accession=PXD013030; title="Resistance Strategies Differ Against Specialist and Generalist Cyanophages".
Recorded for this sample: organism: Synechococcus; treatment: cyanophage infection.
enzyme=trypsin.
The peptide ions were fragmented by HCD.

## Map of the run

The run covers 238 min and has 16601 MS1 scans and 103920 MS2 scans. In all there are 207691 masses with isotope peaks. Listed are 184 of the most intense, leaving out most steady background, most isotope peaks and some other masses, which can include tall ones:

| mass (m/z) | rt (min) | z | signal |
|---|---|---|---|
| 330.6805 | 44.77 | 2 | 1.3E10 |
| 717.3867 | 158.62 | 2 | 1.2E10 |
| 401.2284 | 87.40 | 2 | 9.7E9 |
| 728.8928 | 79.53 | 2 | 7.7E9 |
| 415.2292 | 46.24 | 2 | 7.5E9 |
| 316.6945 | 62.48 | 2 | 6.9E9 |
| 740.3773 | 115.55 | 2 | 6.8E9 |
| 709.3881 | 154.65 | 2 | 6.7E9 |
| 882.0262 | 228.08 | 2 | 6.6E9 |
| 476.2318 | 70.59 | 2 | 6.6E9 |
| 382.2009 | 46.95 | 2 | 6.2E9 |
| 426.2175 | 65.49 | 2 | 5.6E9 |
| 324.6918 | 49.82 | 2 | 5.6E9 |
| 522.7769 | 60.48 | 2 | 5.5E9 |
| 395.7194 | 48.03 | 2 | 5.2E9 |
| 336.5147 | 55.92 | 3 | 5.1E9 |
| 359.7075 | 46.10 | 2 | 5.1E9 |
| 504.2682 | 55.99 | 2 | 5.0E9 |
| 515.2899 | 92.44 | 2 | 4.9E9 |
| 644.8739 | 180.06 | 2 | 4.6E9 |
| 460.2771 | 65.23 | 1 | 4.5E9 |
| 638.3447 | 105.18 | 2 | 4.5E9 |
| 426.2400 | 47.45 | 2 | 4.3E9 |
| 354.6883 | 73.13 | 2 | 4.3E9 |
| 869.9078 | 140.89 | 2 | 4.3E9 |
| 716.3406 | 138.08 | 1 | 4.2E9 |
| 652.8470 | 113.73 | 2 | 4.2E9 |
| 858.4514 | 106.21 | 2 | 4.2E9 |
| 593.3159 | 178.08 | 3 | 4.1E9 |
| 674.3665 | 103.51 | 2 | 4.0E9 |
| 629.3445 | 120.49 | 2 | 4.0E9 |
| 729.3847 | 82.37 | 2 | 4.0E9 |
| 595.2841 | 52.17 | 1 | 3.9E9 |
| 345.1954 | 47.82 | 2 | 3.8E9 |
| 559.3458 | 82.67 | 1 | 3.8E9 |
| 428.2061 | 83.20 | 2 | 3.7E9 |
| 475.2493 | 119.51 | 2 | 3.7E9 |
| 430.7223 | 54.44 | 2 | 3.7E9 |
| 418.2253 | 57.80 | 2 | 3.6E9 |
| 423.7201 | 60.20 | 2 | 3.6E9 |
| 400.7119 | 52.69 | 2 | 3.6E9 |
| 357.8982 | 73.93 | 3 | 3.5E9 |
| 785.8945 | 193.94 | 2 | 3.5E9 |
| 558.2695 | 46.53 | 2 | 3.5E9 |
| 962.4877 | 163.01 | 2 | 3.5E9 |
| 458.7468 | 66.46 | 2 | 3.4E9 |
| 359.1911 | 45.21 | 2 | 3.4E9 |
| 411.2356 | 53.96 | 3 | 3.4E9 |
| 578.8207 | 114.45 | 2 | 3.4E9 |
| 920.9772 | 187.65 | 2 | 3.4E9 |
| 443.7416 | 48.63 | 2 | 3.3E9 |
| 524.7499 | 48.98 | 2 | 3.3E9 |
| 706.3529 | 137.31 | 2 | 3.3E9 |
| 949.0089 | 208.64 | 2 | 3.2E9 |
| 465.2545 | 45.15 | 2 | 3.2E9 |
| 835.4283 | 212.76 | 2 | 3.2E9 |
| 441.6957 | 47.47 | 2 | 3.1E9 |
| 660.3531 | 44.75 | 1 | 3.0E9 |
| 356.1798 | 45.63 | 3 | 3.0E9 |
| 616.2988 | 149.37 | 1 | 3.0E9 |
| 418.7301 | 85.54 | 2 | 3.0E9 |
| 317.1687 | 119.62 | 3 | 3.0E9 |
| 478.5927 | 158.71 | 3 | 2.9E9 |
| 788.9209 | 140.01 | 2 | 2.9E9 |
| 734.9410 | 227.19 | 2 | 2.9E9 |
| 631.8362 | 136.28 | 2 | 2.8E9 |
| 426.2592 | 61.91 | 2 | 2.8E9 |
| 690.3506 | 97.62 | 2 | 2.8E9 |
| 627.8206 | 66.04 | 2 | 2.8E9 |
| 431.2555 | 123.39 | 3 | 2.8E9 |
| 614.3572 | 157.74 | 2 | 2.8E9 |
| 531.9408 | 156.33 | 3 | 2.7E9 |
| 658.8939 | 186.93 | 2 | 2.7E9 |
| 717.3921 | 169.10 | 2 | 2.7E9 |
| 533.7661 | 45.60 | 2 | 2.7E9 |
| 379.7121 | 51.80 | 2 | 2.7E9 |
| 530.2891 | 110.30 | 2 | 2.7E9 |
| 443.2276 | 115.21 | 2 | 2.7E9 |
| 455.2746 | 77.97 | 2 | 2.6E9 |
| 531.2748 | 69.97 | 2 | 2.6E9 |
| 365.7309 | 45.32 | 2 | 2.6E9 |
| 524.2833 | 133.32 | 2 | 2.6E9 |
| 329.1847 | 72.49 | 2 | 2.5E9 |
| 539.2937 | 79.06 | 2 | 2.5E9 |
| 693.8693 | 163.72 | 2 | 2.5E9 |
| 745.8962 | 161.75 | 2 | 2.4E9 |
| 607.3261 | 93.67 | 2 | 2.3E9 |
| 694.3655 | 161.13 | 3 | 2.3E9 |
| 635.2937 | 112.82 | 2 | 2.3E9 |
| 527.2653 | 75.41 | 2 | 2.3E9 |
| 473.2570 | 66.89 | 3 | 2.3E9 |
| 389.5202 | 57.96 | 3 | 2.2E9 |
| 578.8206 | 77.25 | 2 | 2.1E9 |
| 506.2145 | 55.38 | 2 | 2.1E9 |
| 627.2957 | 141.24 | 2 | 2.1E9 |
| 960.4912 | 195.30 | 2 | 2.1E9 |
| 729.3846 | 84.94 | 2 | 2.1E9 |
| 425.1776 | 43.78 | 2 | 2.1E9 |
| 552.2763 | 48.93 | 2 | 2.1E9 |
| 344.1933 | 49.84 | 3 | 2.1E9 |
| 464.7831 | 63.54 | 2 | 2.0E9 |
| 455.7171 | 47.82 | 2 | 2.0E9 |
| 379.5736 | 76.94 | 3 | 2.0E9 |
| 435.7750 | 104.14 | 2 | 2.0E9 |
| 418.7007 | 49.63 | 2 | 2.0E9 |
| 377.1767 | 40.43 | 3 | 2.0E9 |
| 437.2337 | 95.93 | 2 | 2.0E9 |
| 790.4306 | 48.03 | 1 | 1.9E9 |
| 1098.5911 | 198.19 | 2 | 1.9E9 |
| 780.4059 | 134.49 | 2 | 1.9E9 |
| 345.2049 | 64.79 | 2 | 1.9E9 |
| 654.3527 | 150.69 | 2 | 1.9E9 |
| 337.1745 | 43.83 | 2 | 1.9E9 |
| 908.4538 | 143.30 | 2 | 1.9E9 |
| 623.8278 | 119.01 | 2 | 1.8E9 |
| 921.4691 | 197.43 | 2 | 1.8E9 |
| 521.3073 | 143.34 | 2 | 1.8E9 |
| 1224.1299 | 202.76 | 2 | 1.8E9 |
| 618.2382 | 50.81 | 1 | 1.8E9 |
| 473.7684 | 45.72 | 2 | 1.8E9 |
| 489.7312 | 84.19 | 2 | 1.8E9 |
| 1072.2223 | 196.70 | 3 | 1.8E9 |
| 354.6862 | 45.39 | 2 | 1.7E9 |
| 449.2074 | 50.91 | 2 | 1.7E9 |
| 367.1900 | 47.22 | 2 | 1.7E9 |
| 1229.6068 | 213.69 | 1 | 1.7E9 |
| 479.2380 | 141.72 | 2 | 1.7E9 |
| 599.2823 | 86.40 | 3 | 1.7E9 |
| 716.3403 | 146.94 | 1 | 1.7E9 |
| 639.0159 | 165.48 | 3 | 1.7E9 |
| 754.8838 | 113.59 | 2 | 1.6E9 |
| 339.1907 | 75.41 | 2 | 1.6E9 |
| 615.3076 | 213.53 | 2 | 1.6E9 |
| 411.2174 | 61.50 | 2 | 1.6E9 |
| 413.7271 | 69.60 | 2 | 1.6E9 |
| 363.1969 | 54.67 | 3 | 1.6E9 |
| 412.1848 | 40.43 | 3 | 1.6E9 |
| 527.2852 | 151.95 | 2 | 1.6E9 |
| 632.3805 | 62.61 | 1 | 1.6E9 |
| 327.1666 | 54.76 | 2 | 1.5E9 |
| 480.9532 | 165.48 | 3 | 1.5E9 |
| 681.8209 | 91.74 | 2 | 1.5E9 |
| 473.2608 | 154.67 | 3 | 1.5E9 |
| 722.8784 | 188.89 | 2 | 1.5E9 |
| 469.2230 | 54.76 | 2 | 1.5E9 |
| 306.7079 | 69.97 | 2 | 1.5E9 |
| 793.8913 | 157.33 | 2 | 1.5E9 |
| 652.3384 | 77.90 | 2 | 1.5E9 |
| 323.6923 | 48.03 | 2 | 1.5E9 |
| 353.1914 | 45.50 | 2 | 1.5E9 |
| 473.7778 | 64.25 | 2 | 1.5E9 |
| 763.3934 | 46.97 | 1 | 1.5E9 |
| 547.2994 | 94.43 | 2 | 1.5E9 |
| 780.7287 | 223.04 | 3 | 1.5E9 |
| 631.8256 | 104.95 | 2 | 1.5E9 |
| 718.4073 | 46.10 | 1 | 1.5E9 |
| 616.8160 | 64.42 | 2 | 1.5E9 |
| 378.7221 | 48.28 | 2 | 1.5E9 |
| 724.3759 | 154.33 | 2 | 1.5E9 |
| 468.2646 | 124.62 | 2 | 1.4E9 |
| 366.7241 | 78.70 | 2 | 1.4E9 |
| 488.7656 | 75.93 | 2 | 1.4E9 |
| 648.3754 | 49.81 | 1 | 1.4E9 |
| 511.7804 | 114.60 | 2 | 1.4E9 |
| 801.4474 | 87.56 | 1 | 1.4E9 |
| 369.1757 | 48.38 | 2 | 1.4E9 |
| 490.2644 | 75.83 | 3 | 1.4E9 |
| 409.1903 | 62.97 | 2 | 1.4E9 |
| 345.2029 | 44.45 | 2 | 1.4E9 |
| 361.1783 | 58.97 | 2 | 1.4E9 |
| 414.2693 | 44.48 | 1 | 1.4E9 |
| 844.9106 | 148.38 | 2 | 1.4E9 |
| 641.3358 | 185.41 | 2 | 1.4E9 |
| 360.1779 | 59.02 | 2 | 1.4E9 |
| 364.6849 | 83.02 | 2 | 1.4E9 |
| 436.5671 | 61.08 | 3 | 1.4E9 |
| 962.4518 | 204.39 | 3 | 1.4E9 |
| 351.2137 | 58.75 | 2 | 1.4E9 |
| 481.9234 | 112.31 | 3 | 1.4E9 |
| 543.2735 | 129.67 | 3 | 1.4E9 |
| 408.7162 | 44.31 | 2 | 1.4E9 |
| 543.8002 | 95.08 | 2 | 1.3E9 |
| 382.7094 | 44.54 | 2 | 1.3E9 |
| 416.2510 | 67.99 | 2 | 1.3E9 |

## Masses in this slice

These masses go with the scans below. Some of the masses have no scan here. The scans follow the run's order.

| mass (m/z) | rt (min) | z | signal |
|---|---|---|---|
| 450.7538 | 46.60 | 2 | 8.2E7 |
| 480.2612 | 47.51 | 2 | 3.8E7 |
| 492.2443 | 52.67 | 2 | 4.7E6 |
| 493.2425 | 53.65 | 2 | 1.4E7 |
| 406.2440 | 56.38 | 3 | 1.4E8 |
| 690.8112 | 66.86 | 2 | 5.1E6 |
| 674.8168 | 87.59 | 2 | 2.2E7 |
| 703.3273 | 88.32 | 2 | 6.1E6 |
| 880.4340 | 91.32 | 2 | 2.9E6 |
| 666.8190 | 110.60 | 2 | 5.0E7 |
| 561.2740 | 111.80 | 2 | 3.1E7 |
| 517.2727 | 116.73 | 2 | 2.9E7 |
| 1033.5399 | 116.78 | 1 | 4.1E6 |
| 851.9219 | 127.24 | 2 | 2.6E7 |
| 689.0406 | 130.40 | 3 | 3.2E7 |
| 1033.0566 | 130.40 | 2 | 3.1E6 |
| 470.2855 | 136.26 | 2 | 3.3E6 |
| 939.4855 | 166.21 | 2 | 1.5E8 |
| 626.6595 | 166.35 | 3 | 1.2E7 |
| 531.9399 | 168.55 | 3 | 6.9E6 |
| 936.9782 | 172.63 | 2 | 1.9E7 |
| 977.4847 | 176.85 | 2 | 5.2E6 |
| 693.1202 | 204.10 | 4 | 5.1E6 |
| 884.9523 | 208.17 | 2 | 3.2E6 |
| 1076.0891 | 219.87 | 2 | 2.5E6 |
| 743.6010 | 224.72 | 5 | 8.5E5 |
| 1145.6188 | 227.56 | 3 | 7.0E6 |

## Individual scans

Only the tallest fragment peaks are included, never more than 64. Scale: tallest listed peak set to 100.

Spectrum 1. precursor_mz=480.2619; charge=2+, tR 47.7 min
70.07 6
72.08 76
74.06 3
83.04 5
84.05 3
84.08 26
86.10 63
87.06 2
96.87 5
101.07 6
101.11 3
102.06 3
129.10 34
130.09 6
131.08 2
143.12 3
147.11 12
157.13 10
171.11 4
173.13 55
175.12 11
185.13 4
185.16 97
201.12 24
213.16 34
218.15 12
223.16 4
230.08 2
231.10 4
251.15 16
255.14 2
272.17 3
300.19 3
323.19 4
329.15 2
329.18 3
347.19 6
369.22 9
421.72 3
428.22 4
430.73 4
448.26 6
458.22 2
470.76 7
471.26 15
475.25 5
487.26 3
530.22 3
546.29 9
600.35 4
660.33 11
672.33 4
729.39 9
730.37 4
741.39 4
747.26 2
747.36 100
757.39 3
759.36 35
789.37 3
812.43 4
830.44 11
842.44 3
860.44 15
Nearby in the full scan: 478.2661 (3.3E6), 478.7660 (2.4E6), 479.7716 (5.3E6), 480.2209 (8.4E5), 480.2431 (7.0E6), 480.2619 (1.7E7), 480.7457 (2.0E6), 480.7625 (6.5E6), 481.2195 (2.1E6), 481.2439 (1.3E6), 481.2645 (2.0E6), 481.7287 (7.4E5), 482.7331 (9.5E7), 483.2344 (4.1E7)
Best match: VLSNAQEAK (0.99)
Peak labels: y1 147.11; y2 218.15; y3 347.19; y4 475.25; y5 546.29; y6 660.33; y7 747.36; y8 860.44; y8(2+) 430.73; b2 213.16; b3 300.19; y1-H2O 129.10; y1-NH3 130.09; y2-NH3 201.12; y3-H2O 329.18; y4-NH3 458.22; y8-H2O 842.44; y8-H2O(2+) 421.72; a2 185.16; precursor-H2O(2+) 471.26; int(AQE) 329.15; immonium V 72.08; immonium E-H2O 84.05; immonium K-NH3 84.08; immonium L/I 86.10; immonium N 87.06; immonium Q 101.07; immonium K 101.11; immonium E 102.06

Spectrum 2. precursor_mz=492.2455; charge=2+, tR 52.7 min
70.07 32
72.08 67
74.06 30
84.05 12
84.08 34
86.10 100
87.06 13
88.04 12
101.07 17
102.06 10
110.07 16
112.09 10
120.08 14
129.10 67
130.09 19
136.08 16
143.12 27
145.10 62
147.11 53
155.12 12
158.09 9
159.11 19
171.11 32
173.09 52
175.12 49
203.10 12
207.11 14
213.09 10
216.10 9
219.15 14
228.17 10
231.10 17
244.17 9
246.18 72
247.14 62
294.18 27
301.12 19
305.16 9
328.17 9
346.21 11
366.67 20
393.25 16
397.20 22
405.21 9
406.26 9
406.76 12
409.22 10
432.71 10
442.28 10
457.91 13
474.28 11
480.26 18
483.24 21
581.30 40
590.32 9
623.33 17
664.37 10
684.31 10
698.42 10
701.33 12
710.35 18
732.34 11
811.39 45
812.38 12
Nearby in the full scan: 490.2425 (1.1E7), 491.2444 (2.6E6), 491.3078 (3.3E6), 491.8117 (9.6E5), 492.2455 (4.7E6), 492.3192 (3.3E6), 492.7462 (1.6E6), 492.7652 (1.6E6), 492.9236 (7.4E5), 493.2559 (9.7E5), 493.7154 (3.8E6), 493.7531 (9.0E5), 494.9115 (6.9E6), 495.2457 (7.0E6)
Best match: TATETAAYR (0.99)
Peak labels: y1 175.12; y3 409.22; y4 480.26; y5 581.30; y6 710.35; y7 811.39; b2 173.09; y1-NH3 158.09; y7-H2O(2+) 397.20; y8-H2O(2+) 432.71; a1 74.06; a2 145.10; precursor-H2O(2+) 483.24; immonium E-H2O 84.05; immonium E 102.06; immonium R-NH3 112.09; immonium Y 136.08

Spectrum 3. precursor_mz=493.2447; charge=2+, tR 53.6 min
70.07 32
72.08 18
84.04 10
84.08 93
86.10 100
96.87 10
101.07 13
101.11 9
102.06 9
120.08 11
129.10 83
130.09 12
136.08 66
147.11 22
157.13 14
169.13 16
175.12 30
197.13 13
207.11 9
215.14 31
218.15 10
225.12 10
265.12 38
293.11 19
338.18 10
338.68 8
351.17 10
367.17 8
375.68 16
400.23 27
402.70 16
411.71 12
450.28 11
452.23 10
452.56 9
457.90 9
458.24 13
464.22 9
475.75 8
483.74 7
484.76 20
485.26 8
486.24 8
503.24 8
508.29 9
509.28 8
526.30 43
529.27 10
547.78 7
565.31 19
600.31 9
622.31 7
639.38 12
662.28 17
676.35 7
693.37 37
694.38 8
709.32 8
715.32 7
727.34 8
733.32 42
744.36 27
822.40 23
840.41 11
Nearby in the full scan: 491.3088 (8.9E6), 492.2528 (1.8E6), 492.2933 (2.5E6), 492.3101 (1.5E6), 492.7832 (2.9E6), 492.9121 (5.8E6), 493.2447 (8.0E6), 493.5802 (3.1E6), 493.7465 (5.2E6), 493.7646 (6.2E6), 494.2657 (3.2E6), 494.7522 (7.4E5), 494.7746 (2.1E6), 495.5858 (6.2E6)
Best match: YEQDFKR (0.90)
Peak labels: y1 175.12; y3 450.28; y4 565.31; y5 693.37; y6 822.40; y6(2+) 411.71; b2 293.11; y5-NH3 676.35; y5-H2O(2+) 338.18; y5-NH3(2+) 338.68; y6-H2O(2+) 402.70; a2 265.12; immonium E-H2O 84.04; immonium K-NH3 84.08; immonium Q 101.07; immonium K 101.11; immonium E 102.06; immonium F 120.08; immonium Y 136.08

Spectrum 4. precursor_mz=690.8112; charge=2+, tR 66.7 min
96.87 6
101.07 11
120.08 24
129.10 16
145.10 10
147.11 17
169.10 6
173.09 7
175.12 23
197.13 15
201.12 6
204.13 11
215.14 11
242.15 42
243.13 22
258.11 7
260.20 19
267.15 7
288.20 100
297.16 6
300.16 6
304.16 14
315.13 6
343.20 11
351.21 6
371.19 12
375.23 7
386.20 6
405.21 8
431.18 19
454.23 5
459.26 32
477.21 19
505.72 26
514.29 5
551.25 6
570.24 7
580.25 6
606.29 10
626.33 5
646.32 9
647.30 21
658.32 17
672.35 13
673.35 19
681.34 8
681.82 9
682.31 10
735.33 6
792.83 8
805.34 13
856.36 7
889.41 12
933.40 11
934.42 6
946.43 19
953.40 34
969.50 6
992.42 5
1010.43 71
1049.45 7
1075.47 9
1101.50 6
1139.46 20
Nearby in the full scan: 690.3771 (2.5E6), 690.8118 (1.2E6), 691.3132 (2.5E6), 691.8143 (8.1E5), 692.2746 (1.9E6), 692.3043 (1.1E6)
Best match: GALEGPSM[+31.9898]M[+15.9949]PGGTK (0.85)
Peak labels: y1 147.11; y5 459.26; y6 606.29; y8 856.36; y9 953.40; y9(2+) 477.21; y10 1010.43; y10(2+) 505.72; y11 1139.46; y11(2+) 570.24; b3 242.15; b4 371.19; y1-H2O 129.10; y9-CH4SO 889.41; y10-CH4SO 946.43; y10-H2O 992.42; y11-CH4SO 1075.47; a2 101.07; a4 343.20; int(LEG) 300.16

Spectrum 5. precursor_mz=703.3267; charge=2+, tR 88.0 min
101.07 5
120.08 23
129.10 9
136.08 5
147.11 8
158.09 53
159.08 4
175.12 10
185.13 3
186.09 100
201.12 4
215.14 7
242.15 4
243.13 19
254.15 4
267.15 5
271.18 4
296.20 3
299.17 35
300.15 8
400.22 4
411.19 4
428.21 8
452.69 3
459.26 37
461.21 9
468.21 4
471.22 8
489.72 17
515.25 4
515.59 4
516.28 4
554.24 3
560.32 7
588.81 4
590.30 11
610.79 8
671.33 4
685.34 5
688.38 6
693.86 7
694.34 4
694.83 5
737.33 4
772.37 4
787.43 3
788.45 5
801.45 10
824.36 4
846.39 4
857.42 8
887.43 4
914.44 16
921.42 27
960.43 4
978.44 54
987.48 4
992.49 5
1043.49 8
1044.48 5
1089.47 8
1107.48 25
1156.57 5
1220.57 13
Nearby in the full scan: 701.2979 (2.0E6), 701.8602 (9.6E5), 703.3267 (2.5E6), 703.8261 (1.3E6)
Best match: [+57.0215]-GALEGPSM[+15.9949]MPGGTK (0.45)
Peak labels: y1 147.11; y5 459.26; y6 590.30; y7 737.33; y8 824.36; y9 921.42; y9(2+) 461.21; y10 978.44; y10(2+) 489.72; y11 1107.48; y11(2+) 554.24; y12 1220.57; y12(2+) 610.79; b2 186.09; b3 299.17; b4 428.21; y1-H2O 129.10; y9-CH4SO 857.42; y10-CH4SO 914.44; y10-H2O 960.43; y11-CH4SO 1043.49; y11-H2O 1089.47; y12-CH4SO 1156.57; a2 158.09; a3 271.18; a4 400.22; int(GT) 159.08; int(AL) 185.13; int(LE-CO) 215.14; int(LE) 243.13

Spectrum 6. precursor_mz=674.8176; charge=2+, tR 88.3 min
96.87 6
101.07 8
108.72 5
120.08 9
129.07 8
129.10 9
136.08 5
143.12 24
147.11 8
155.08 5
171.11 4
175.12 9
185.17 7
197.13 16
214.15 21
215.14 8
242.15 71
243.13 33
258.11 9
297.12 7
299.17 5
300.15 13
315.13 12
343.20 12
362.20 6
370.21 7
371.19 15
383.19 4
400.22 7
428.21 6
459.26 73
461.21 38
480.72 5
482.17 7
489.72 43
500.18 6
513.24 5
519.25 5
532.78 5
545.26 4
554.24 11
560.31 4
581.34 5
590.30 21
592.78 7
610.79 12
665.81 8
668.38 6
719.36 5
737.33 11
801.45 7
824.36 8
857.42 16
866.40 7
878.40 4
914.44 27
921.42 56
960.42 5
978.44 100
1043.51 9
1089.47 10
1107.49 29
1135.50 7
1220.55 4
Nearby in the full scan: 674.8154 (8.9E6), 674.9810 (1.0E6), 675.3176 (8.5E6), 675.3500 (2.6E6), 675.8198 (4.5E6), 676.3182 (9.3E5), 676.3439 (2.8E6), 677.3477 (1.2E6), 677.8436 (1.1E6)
Relative to scan 4, this peptide measures about 31.99 Da lighter. Recurring here: that scan's b3, b4, y1 and y5. Moved by the same mass, divided by the ion's charge: scan 4's y8 to 824.36, y9 to 921.42, y9(2+) to 461.21, y10 to 978.44, y10(2+) to 489.72.
Best match: GALEGPSM[+15.9949]MPGGTK (0.95)
Peak labels: y1 147.11; y4 362.20; y5 459.26; y6 590.30; y7 737.33; y8 824.36; y9 921.42; y9(2+) 461.21; y10 978.44; y10(2+) 489.72; y11 1107.49; y11(2+) 554.24; y12 1220.55; y12(2+) 610.79; b2 129.07; b3 242.15; b4 371.19; b5 428.21; y1-H2O 129.10; y9-CH4SO 857.42; y10-CH4SO 914.44; y10-H2O 960.42; y10-H2O(2+) 480.72; y11-H2O 1089.47; a2 101.07; a3 214.15; a4 343.20; a5 400.22; precursor-H2O(2+) 665.81; int(GP) 155.08; int(LE-CO) 215.14; int(LE) 243.13; int(LEG) 300.15

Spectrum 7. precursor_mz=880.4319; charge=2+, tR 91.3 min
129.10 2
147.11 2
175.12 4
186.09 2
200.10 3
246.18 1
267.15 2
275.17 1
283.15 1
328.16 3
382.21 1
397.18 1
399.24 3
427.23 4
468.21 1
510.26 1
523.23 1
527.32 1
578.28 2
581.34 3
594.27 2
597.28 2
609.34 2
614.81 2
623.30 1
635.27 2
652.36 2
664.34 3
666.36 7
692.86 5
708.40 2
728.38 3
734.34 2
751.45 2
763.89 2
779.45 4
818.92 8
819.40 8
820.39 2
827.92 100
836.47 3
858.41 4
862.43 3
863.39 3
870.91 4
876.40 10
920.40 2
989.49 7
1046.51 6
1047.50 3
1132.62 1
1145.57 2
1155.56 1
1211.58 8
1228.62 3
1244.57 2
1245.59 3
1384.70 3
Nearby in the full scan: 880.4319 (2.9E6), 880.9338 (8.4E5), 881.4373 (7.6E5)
Best match: AGAAGVM[+57.0215]VGIGPGAAC[+57.0215]TSR (0.35)
Peak labels: y1 175.12; y4 523.23; y5 594.27; y9 876.40; y10 989.49; y11 1046.51; y12 1145.57; b3 200.10; b5 328.16; b6 427.23; b7-H2O 597.28; a6 399.24

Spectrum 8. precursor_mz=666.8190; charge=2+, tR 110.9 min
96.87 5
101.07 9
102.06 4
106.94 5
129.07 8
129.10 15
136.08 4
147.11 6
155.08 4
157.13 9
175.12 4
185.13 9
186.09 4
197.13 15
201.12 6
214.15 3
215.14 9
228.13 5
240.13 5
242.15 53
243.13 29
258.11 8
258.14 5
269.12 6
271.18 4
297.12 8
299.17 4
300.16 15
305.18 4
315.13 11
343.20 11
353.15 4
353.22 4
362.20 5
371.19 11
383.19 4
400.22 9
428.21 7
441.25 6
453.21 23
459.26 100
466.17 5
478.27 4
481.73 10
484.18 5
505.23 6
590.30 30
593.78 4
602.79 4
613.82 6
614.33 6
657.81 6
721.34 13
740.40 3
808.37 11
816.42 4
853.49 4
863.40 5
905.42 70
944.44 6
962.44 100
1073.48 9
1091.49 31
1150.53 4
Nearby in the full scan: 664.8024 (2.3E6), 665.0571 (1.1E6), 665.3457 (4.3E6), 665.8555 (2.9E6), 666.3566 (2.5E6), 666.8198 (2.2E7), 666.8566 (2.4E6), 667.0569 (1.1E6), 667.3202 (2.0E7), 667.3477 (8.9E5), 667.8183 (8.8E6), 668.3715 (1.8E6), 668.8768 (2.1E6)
Compared with scan 6, this peptide measures about 16.00 Da lighter. Recurring here: scan 6's b2, b3, b4, b5, y1, y4, y5 and y6. Moved by the same mass, divided by the ion's charge: scan 6's y7 to 721.34, y8 to 808.37, y9 to 905.42, y9(2+) to 453.21, y10 to 962.44.
Best match: GALEGPSMMPGGTK (0.99)
Peak labels: y1 147.11; y3 305.18; y4 362.20; y5 459.26; y6 590.30; y7 721.34; y8 808.37; y9 905.42; y9(2+) 453.21; y10 962.44; y10(2+) 481.73; y11 1091.49; y12(2+) 602.79; b2 129.07; b3 242.15; b4 371.19; b5 428.21; y1-H2O 129.10; y5-H2O 441.25; y10-H2O 944.44; y11-H2O 1073.48; y12-H2O(2+) 593.78; a2 101.07; a3 214.15; a4 343.20; a5 400.22; precursor-H2O(2+) 657.81; int(GP) 155.08; int(AL-CO) 157.13; int(AL) 185.13; int(LE-CO) 215.14; int(LE) 243.13; int(LEG) 300.16; immonium E 102.06

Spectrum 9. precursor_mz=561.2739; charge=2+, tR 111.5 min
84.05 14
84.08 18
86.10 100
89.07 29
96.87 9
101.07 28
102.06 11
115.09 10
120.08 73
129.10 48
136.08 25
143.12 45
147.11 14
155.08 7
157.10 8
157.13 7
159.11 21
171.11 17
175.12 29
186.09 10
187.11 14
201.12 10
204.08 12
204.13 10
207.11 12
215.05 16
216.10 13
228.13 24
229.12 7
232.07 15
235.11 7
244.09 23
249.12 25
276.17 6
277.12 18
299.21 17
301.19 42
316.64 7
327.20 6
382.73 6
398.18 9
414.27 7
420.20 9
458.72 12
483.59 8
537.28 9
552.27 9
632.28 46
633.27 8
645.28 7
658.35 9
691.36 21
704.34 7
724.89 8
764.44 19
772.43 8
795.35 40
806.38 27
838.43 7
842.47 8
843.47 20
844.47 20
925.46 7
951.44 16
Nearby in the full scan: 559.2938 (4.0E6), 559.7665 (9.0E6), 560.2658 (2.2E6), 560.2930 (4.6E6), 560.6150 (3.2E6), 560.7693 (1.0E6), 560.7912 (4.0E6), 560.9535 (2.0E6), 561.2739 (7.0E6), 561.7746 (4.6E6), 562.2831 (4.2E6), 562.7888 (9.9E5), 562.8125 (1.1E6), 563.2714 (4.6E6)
Best match: GLGVYPDNMR (0.99)
Peak labels: y1 175.12; y3 420.20; y5 632.28; y5(2+) 316.64; y6 795.35; y6(2+) 398.18; y8 951.44; b2 171.11; b3 228.13; b4 327.20; a2 143.12; a4 299.21; precursor-H2O(2+) 552.27; immonium L/I 86.10; immonium Y 136.08

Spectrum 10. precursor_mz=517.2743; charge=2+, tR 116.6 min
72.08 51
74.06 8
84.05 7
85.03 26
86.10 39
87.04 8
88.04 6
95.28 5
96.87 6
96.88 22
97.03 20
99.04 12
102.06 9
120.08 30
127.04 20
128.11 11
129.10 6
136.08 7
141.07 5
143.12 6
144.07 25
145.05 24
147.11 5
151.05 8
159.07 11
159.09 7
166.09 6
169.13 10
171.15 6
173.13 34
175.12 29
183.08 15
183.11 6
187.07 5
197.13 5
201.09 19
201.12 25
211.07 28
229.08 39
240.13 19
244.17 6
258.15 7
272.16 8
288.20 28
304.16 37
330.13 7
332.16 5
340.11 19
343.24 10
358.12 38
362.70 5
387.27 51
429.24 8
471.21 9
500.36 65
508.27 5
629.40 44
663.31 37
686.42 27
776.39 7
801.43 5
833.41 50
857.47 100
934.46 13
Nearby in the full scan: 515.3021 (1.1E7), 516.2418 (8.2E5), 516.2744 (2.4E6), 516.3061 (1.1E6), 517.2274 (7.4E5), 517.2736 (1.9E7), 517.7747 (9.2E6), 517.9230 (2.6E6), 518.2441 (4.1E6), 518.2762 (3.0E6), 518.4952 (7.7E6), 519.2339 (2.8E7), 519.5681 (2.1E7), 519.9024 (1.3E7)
Best match: VTGLFPDER (0.90)
Peak labels: y1 175.12; y2 304.16; y5 663.31; y5(2+) 332.16; y6 776.39; y7 833.41; y8 934.46; b2 201.12; b3 258.15; b2-H2O 183.11; b3-H2O 240.13; a2 173.13; precursor-H2O(2+) 508.27; int(TGL) 272.16; immonium V 72.08; immonium T 74.06; immonium E-H2O 84.05; immonium L/I 86.10; immonium D 88.04; immonium E 102.06; immonium F 120.08

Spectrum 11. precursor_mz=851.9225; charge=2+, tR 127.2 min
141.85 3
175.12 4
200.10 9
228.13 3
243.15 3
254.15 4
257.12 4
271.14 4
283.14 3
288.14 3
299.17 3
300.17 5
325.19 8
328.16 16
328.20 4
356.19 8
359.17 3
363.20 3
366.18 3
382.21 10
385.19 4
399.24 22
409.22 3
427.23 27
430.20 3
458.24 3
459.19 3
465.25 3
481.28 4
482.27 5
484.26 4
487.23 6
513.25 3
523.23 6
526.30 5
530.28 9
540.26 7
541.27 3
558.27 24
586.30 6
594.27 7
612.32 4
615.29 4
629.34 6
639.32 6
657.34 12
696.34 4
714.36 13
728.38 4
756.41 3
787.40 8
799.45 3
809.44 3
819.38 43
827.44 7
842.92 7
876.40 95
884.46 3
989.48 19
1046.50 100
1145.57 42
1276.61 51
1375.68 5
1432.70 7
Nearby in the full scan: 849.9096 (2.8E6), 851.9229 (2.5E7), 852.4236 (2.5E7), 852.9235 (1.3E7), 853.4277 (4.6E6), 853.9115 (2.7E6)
Best match: AGAAGVMVGIGPGAAC[+57.0215]TSR (0.99)
Peak labels: y1 175.12; y3 363.20; y4 523.23; y5 594.27; y8 819.38; y9 876.40; y10 989.48; y11 1046.50; y12 1145.57; y13 1276.61; y14 1375.68; y15 1432.70; b3 200.10; b4 271.14; b5 328.16; b6 427.23; b7 558.27; b8 657.34; b9 714.36; b10 827.44; b11 884.46; b6-H2O 409.22; b7-H2O 540.26; b8-H2O 639.32; b10-H2O 809.44; a4 243.15; a5 300.17; a6 399.24; a7 530.28; a8 629.34; a10 799.45; precursor-H2O(2+) 842.92; int(AGV) 228.13; int(GAAG) 257.12; int(GPGA) 283.14; int(GVM) 288.14; int(AAGV) 299.17; int(GIGP) 325.19; int(AGVM) 359.17

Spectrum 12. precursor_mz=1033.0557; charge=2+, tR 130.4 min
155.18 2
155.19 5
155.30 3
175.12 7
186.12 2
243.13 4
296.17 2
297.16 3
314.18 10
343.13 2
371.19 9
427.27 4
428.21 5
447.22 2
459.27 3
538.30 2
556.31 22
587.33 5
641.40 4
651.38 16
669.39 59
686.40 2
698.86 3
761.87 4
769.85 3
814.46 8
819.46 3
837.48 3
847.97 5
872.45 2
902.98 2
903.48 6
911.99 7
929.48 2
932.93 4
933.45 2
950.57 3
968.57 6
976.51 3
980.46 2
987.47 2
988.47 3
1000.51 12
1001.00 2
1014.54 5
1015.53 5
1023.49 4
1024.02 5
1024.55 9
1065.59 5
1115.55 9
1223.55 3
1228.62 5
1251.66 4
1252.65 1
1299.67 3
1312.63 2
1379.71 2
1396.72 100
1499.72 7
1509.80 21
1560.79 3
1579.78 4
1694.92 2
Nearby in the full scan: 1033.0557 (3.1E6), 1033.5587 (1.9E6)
Best match: IEQGKLPALDADQVQANVR (0.99)
Peak labels: y1 175.12; y4 459.27; y5 587.33; y6 686.40; y7 814.46; y8 929.48; y9 1000.51; y10 1115.55; y11 1228.62; y12 1299.67; y13 1396.72; y13(2+) 698.86; y14 1509.80; y15(2+) 819.46; y16 1694.92; y16(2+) 847.97; y17(2+) 911.99; y18(2+) 976.51; b2 243.13; b3 371.19; b4 428.21; b5 556.31; b6 669.39; b8 837.48; b9 950.57; b10 1065.59; b12 1251.66; b13 1379.71; y17-H2O(2+) 902.98; y17-NH3(2+) 903.48; b5-H2O 538.30; b6-H2O 651.38; a6 641.40; precursor-NH3(2+) 1024.55; int(GK) 186.12; int(QGK) 314.18; int(QGKL) 427.27

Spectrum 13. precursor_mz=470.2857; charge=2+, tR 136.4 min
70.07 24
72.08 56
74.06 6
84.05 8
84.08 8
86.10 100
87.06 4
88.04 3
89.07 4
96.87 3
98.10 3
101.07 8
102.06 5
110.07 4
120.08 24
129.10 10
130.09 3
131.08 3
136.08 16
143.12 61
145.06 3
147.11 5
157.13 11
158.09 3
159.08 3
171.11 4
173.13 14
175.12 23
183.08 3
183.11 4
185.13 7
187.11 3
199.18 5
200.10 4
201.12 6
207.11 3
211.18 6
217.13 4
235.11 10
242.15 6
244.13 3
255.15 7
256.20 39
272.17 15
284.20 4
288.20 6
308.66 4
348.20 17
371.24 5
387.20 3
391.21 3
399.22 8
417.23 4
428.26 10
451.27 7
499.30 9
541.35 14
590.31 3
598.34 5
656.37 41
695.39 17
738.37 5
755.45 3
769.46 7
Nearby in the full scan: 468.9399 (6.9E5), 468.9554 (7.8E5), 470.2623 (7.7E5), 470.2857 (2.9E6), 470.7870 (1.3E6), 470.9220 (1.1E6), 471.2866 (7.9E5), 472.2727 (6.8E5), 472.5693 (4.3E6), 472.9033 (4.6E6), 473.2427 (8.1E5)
Best match: [+57.0215]-LIDIGVPR (0.90)
Peak labels: y1 175.12; y2 272.17; y3 371.24; y4 428.26; y5 541.35; y6 656.37; y7 769.46; b1 171.11; b2 284.20; b3 399.22; y1-NH3 158.09; y2-NH3 255.15; a1 143.12; a2 256.20; immonium P 70.07; immonium V 72.08; immonium L/I 86.10; immonium D 88.04

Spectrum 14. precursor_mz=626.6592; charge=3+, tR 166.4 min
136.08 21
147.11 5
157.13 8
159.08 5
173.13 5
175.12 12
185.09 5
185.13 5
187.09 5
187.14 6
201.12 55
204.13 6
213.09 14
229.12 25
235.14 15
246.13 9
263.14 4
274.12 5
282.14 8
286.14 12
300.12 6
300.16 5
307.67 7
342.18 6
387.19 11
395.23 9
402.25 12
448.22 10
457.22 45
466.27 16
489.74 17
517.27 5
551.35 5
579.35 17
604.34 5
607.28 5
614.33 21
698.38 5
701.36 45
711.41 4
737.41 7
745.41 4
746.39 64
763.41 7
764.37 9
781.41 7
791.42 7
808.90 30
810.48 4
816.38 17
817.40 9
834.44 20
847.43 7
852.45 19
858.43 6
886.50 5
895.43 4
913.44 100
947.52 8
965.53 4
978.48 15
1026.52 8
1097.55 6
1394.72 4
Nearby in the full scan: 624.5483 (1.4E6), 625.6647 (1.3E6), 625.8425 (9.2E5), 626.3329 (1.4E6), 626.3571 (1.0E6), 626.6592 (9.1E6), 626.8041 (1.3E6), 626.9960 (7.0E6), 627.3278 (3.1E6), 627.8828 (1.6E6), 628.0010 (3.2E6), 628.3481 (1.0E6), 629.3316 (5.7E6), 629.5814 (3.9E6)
Best match: DLGTPPSLALPDSPDQVR (0.99)
Peak labels: y1 175.12; y3 402.25; y4 517.27; y5 614.33; y5(2+) 307.67; y6 701.36; y7 816.38; y8 913.44; y8(2+) 457.22; y9 1026.52; y10 1097.55; y13 1394.72; y14(2+) 746.39; b2 229.12; b3 286.14; b4 387.19; b8 781.41; b9 852.45; b10 965.53; y6-H2O(2+) 342.18; y8-H2O 895.43; y8-H2O(2+) 448.22; b9-H2O 834.44; b10-H2O 947.52; a2 201.12; int(LA-CO) 157.13; int(GT) 159.08; int(PS) 185.09; int(LA) 185.13; int(PD) 213.09; int(PPS) 282.14; int(PDS) 300.12; int(PPSL) 395.23; int(PPSLA) 466.27; int(PPSLAL) 579.35

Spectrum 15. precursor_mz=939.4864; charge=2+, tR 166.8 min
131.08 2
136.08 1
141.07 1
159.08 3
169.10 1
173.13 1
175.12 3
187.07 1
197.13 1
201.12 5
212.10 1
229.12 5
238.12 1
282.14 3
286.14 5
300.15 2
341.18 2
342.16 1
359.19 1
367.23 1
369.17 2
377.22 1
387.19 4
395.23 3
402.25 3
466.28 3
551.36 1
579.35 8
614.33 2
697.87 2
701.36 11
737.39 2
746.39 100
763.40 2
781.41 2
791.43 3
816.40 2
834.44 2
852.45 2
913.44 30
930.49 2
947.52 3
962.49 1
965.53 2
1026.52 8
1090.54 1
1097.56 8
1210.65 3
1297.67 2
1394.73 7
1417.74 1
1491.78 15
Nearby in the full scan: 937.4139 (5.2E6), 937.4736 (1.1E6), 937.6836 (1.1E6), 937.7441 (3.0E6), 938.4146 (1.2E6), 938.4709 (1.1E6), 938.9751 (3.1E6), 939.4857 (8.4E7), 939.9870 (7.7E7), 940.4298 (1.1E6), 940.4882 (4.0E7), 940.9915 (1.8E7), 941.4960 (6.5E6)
The same neutral mass as scan 14, at another charge and at about the same time. The peaks in common include that scan's y3, y5, y6, y8, y9, y10, y13 and y14(2+).
Best match: DLGTPPSLALPDSPDQVR (0.99)
Peak labels: y1 175.12; y3 402.25; y5 614.33; y6 701.36; y8 913.44; y9 1026.52; y10 1097.56; y11 1210.65; y12 1297.67; y13 1394.73; y13(2+) 697.87; y14 1491.78; y14(2+) 746.39; b2 229.12; b3 286.14; b4 387.19; b8 781.41; b9 852.45; b10 965.53; y14-H2O(2+) 737.39; b4-H2O 369.17; b8-H2O 763.40; b9-H2O 834.44; b10-H2O 947.52; a2 201.12; a4 359.19; precursor-H2O(2+) 930.49; int(GT-CO) 131.08; int(GT-H2O) 141.07; int(GT) 159.08; int(PPS) 282.14; int(PPSL) 395.23; int(PPSLAL) 579.35

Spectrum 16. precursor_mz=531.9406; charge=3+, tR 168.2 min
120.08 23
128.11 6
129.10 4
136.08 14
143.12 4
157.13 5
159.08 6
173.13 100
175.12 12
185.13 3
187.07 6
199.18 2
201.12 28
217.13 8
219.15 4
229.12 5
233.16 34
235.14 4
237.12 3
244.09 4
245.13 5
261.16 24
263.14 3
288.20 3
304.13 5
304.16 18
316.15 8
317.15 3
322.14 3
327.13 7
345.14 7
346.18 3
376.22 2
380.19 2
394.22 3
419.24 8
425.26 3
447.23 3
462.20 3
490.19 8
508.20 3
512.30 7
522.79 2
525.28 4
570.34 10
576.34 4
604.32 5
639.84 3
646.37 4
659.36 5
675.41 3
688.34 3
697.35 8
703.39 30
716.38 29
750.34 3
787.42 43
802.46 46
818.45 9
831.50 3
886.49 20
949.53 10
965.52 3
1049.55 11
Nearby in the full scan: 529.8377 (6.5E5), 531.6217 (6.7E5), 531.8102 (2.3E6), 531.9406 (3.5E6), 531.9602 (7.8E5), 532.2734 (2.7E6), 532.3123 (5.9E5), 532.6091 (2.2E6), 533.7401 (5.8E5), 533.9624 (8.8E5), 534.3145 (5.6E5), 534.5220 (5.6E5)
Best match: SIDAGTYVAGFSHLR (0.99)
Peak labels: y1 175.12; y2 288.20; y3 425.26; y4 512.30; y5 659.36; y6 716.38; y7 787.42; y7(2+) 394.22; y8 886.49; y9 1049.55; y9(2+) 525.28; y11(2+) 604.32; y12(2+) 639.84; y13(2+) 697.35; b2 201.12; b3 316.15; y13-H2O(2+) 688.34; a2 173.13; int(GT) 159.08; int(DA) 187.07; int(ID) 229.12; int(YV-CO) 235.14; int(DAG) 244.09; int(YV) 263.14; int(GTY-H2O) 304.13; int(GTY) 322.14; int(DAGT) 345.14; immonium F 120.08; immonium Y 136.08

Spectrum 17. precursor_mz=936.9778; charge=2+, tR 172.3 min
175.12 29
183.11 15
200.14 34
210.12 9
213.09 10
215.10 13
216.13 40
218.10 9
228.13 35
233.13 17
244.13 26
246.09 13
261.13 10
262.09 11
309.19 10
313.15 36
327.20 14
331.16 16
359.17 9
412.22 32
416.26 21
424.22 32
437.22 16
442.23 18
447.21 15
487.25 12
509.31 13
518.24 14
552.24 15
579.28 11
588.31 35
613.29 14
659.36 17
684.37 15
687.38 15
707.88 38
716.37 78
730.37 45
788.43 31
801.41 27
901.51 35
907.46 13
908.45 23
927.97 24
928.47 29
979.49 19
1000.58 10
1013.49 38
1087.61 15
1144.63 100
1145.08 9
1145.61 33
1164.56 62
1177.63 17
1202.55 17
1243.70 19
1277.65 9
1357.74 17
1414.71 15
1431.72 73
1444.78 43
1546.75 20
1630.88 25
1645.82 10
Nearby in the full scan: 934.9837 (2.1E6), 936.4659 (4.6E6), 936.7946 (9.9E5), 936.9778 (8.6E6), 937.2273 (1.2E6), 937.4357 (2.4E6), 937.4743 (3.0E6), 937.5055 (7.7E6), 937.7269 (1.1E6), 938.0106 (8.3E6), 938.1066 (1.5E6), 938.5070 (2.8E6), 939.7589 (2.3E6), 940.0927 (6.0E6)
Best match: QVVDPGIGQAGSLVDFDR (0.99)
Peak labels: y1 175.12; y3 437.22; y4 552.24; y8 908.45; y9 979.49; y11 1164.56; y12 1277.65; y14 1431.72; y14(2+) 716.37; y15 1546.75; y16 1645.82; b2 228.13; b3 327.20; b4 442.23; y14-NH3 1414.71; b2-H2O 210.12; b3-H2O 309.19; b4-H2O 424.22; b6-NH3 579.28; a2 200.14; precursor-H2O(2+) 927.97; precursor-H2O(2+)+i 928.47

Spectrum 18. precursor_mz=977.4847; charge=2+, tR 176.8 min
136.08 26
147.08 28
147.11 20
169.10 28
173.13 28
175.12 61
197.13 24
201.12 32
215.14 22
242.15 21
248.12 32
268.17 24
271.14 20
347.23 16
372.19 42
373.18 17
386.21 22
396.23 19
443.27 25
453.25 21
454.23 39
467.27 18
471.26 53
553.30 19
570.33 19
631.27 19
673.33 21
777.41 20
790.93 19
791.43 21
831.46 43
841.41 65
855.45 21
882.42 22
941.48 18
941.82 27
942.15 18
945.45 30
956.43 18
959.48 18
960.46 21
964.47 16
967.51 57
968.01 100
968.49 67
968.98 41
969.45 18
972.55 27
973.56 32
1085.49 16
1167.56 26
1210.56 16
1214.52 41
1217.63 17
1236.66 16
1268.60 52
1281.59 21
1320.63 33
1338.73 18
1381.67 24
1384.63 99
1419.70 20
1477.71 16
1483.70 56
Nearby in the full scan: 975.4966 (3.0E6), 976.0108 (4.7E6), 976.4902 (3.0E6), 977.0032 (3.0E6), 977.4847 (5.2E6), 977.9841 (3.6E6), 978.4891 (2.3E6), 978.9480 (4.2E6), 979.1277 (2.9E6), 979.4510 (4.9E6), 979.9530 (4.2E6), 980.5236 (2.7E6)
Best match: SLGNVVGLEEDPLSM[+15.9949]YSK (0.90)
Peak labels: y1 147.11; y5 631.27; y7 841.41; y8 956.43; y9 1085.49; y10 1214.52; y12 1384.63; y13 1483.70; b2 201.12; b4 372.19; b5 471.26; b6 570.33; y7-CH4SO 777.41; y12-CH4SO 1320.63; y13-CH4SO 1419.70; b5-H2O 453.25; b5-NH3 454.23; b6-NH3 553.30; a2 173.13; precursor-NH3(2+) 968.98; int(GNV) 271.14; immonium Y 136.08

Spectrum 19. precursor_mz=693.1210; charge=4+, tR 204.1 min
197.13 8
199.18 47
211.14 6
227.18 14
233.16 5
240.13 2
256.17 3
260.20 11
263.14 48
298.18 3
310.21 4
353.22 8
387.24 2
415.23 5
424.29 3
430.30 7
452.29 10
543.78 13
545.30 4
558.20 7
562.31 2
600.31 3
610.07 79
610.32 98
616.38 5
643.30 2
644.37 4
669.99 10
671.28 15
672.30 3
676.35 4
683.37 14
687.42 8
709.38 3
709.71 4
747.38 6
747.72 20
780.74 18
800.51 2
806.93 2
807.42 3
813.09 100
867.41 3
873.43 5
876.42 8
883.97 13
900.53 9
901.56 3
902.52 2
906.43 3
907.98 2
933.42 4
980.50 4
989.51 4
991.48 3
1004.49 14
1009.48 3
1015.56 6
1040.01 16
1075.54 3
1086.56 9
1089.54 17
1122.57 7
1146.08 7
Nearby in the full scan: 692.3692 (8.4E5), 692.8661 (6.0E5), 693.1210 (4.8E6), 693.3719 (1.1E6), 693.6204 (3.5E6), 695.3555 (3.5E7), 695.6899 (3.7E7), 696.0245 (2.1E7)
Best match: unidentified

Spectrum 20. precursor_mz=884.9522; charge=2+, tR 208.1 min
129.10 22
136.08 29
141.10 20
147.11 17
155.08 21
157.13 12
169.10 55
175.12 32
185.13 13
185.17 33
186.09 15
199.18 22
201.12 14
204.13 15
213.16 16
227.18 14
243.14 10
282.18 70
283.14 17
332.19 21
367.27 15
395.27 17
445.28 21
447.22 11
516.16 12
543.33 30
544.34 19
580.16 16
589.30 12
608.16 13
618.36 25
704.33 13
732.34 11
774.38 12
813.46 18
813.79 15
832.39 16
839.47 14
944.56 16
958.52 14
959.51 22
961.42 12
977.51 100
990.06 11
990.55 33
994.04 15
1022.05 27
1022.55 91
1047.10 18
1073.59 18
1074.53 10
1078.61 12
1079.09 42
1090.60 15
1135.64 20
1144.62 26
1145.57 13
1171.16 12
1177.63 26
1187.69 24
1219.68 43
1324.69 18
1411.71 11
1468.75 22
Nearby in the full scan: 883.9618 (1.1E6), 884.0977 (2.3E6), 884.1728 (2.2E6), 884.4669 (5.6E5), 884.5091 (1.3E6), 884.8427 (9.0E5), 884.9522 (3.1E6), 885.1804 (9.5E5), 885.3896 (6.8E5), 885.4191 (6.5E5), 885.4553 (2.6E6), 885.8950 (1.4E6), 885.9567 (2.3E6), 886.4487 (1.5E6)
Best match: ATQGSFSLPFDGW[+15.9949]LVK (0.70)
Peak labels: y1 147.11; y5 618.36; y8 977.51; y9 1090.60; y10 1177.63; y11 1324.69; y13 1468.75; y1-H2O 129.10; y4-H2O 543.33; y8-H2O 959.51; b2-H2O 155.08; b3-H2O 283.14; b8-H2O 774.38; int(PFDGW[+15.9949]L) 732.34

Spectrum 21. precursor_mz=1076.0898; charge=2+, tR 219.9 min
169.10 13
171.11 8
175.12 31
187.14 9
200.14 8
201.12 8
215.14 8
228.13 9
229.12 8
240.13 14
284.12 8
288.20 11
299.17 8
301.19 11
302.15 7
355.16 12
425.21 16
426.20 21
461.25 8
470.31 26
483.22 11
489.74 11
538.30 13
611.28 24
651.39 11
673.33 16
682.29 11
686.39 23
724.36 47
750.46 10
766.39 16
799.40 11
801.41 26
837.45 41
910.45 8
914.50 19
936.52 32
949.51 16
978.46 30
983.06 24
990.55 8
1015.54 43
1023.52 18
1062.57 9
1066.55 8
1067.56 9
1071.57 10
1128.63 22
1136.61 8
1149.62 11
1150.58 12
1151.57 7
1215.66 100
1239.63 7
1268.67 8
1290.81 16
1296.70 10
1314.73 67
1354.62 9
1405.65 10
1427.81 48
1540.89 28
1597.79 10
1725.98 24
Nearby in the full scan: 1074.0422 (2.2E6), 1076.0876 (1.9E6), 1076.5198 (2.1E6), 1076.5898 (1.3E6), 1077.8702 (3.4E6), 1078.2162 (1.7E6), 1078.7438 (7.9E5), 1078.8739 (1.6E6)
Best match: ADPAAGQLLVSLTIDSEPVVR (0.99)
Peak labels: y1 175.12; y4 470.31; y6 686.39; y7 801.41; y8 914.50; y9 1015.54; y10 1128.63; y11 1215.66; y12 1314.73; y13 1427.81; y14 1540.89; y16 1725.98; y19(2+) 983.06; b3 284.12; b4 355.16; b5 426.20; b6 483.22; b7 611.28; b8 724.36; b9 837.45; b10 936.52; int(PA) 169.10; int(LT-CO) 187.14; int(SL) 201.12; int(LT) 215.14; int(ID) 229.12; int(PAA) 240.13; int(GQL) 299.17; int(PAAGQ) 425.21; int(PAAGQL) 538.30

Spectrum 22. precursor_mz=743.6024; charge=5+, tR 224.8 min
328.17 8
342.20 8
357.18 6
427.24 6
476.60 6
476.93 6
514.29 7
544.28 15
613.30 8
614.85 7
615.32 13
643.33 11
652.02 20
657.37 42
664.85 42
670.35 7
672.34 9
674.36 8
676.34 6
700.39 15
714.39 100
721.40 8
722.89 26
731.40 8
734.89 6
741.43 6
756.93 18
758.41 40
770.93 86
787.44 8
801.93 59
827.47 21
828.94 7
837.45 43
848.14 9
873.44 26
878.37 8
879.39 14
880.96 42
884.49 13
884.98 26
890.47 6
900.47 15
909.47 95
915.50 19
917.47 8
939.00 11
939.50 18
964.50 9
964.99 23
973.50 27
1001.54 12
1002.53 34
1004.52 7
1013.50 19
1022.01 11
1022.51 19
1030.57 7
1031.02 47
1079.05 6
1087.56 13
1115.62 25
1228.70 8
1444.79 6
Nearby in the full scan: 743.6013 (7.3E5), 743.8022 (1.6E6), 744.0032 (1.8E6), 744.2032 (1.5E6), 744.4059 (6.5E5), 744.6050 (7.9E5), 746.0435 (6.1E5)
Best match: RATGSAITDKPMVVLIDQGSASASEILSGALQENKR (0.90)
Peak labels: y5 674.36; y6 787.44; y8 915.50; y9 1002.53; y10 1115.62; y11 1228.70; y11(2+) 614.85; y13(2+) 722.89; y15(2+) 801.93; y16(2+) 837.45; y17(2+) 880.96; y18(2+) 909.47; y19(2+) 973.50; y20(2+) 1031.02; y21(2+) 1087.56; b6 544.28; b7 657.37; b8 758.41; b9 873.44; b10 1001.54; b12(2+) 615.32; b13(2+) 664.85; b14(2+) 714.39; b14(3+) 476.60; b15(2+) 770.93; b15(3+) 514.29; b16(2+) 827.47; b17(2+) 884.98; b19(3+) 652.02; y18-H2O(2+) 900.47; y19-H2O(2+) 964.50; y19-NH3(2+) 964.99; y20-H2O(2+) 1022.01; y20-NH3(2+) 1022.51; y21-NH3(2+) 1079.05; int(PMV) 328.17; int(LID) 342.20; int(IDQ) 357.18; int(PMVV) 427.24; b14(3+)+i 476.93

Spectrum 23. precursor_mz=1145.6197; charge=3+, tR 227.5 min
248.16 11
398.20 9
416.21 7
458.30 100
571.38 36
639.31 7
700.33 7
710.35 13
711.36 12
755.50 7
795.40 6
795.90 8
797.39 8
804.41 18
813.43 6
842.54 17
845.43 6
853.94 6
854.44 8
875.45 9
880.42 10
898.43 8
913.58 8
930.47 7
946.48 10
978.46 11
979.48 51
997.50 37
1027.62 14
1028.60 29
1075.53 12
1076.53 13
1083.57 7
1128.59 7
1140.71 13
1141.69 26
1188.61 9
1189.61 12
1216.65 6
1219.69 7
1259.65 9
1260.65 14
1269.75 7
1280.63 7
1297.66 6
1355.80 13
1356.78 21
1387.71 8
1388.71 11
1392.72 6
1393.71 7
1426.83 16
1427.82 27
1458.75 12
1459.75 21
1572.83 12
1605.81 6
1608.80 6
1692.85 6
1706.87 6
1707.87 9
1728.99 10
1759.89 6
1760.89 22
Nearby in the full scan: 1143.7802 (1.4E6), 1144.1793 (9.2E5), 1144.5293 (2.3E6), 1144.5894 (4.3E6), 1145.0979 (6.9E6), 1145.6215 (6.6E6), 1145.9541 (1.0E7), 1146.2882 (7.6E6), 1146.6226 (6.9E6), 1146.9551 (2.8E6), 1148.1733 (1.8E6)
Best match: SVDSHLASTVPNALSGAVSTIASQLN[+0.9840]ASAILPLTK (0.80) or SVDSHLASTVPNALSGAVSTIASQ[+0.9840]LNASAILPLTK (0.15)
Positional isomers that this scan does not fully resolve.
Peak labels (top candidate): y2 248.16; y4 458.30; y5 571.38; y7 755.50; y8 842.54; y9 913.58; y10 1028.60; y11 1141.69; y12 1269.75; y13 1356.78; y14 1427.82; y17 1728.99; y25(2+) 1219.69; b6 639.31; b7 710.35; b8 797.39; b9 898.43; b10 997.50; b14 1392.72; b17(2+) 804.41; b18 1706.87; b18(2+) 853.94; b23(2+) 1083.57; b9-H2O 880.42; b10-H2O 979.48; b11-H2O 1076.53; b17-H2O(2+) 795.40; b17-NH3(2+) 795.90; b18-NH3(2+) 845.43; b18(2+)+i 854.44; b18+i 1707.87

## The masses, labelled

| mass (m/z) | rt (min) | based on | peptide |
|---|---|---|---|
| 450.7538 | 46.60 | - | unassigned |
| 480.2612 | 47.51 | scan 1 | VLSNAQEAK |
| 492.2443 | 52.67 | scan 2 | TATETAAYR |
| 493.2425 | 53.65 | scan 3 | YEQDFKR |
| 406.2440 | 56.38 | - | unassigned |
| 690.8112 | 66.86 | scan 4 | GALEGPSM[+31.9898]M[+15.9949]PGGTK |
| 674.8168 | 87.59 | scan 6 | GALEGPSM[+15.9949]MPGGTK |
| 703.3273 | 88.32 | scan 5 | [+57.0215]-GALEGPSM[+15.9949]MPGGTK (only a guess) |
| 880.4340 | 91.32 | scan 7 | AGAAGVM[+57.0215]VGIGPGAAC[+57.0215]TSR (only a guess) |
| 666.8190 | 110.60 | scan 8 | GALEGPSMMPGGTK |
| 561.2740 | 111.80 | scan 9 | GLGVYPDNMR |
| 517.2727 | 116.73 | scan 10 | VTGLFPDER |
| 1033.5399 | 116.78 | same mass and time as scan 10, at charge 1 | VTGLFPDER |
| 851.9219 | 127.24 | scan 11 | AGAAGVMVGIGPGAAC[+57.0215]TSR |
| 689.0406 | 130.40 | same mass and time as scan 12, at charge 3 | IEQGKLPALDADQVQANVR |
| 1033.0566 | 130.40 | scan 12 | IEQGKLPALDADQVQANVR |
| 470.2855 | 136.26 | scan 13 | [+57.0215]-LIDIGVPR |
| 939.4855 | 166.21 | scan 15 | DLGTPPSLALPDSPDQVR |
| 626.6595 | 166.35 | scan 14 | DLGTPPSLALPDSPDQVR |
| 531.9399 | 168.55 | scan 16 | SIDAGTYVAGFSHLR |
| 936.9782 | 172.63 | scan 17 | QVVDPGIGQAGSLVDFDR |
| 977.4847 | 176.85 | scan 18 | SLGNVVGLEEDPLSM[+15.9949]YSK |
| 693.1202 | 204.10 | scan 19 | unassigned |
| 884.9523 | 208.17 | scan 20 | ATQGSFSLPFDGW[+15.9949]LVK (uncertain) |
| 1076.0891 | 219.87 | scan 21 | ADPAAGQLLVSLTIDSEPVVR |
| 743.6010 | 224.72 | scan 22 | RATGSAITDKPMVVLIDQGSASASEILSGALQENKR |
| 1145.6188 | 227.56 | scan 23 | SVDSHLASTVPNALSGAVSTIASQLN[+0.9840]ASAILPLTK (site uncertain) |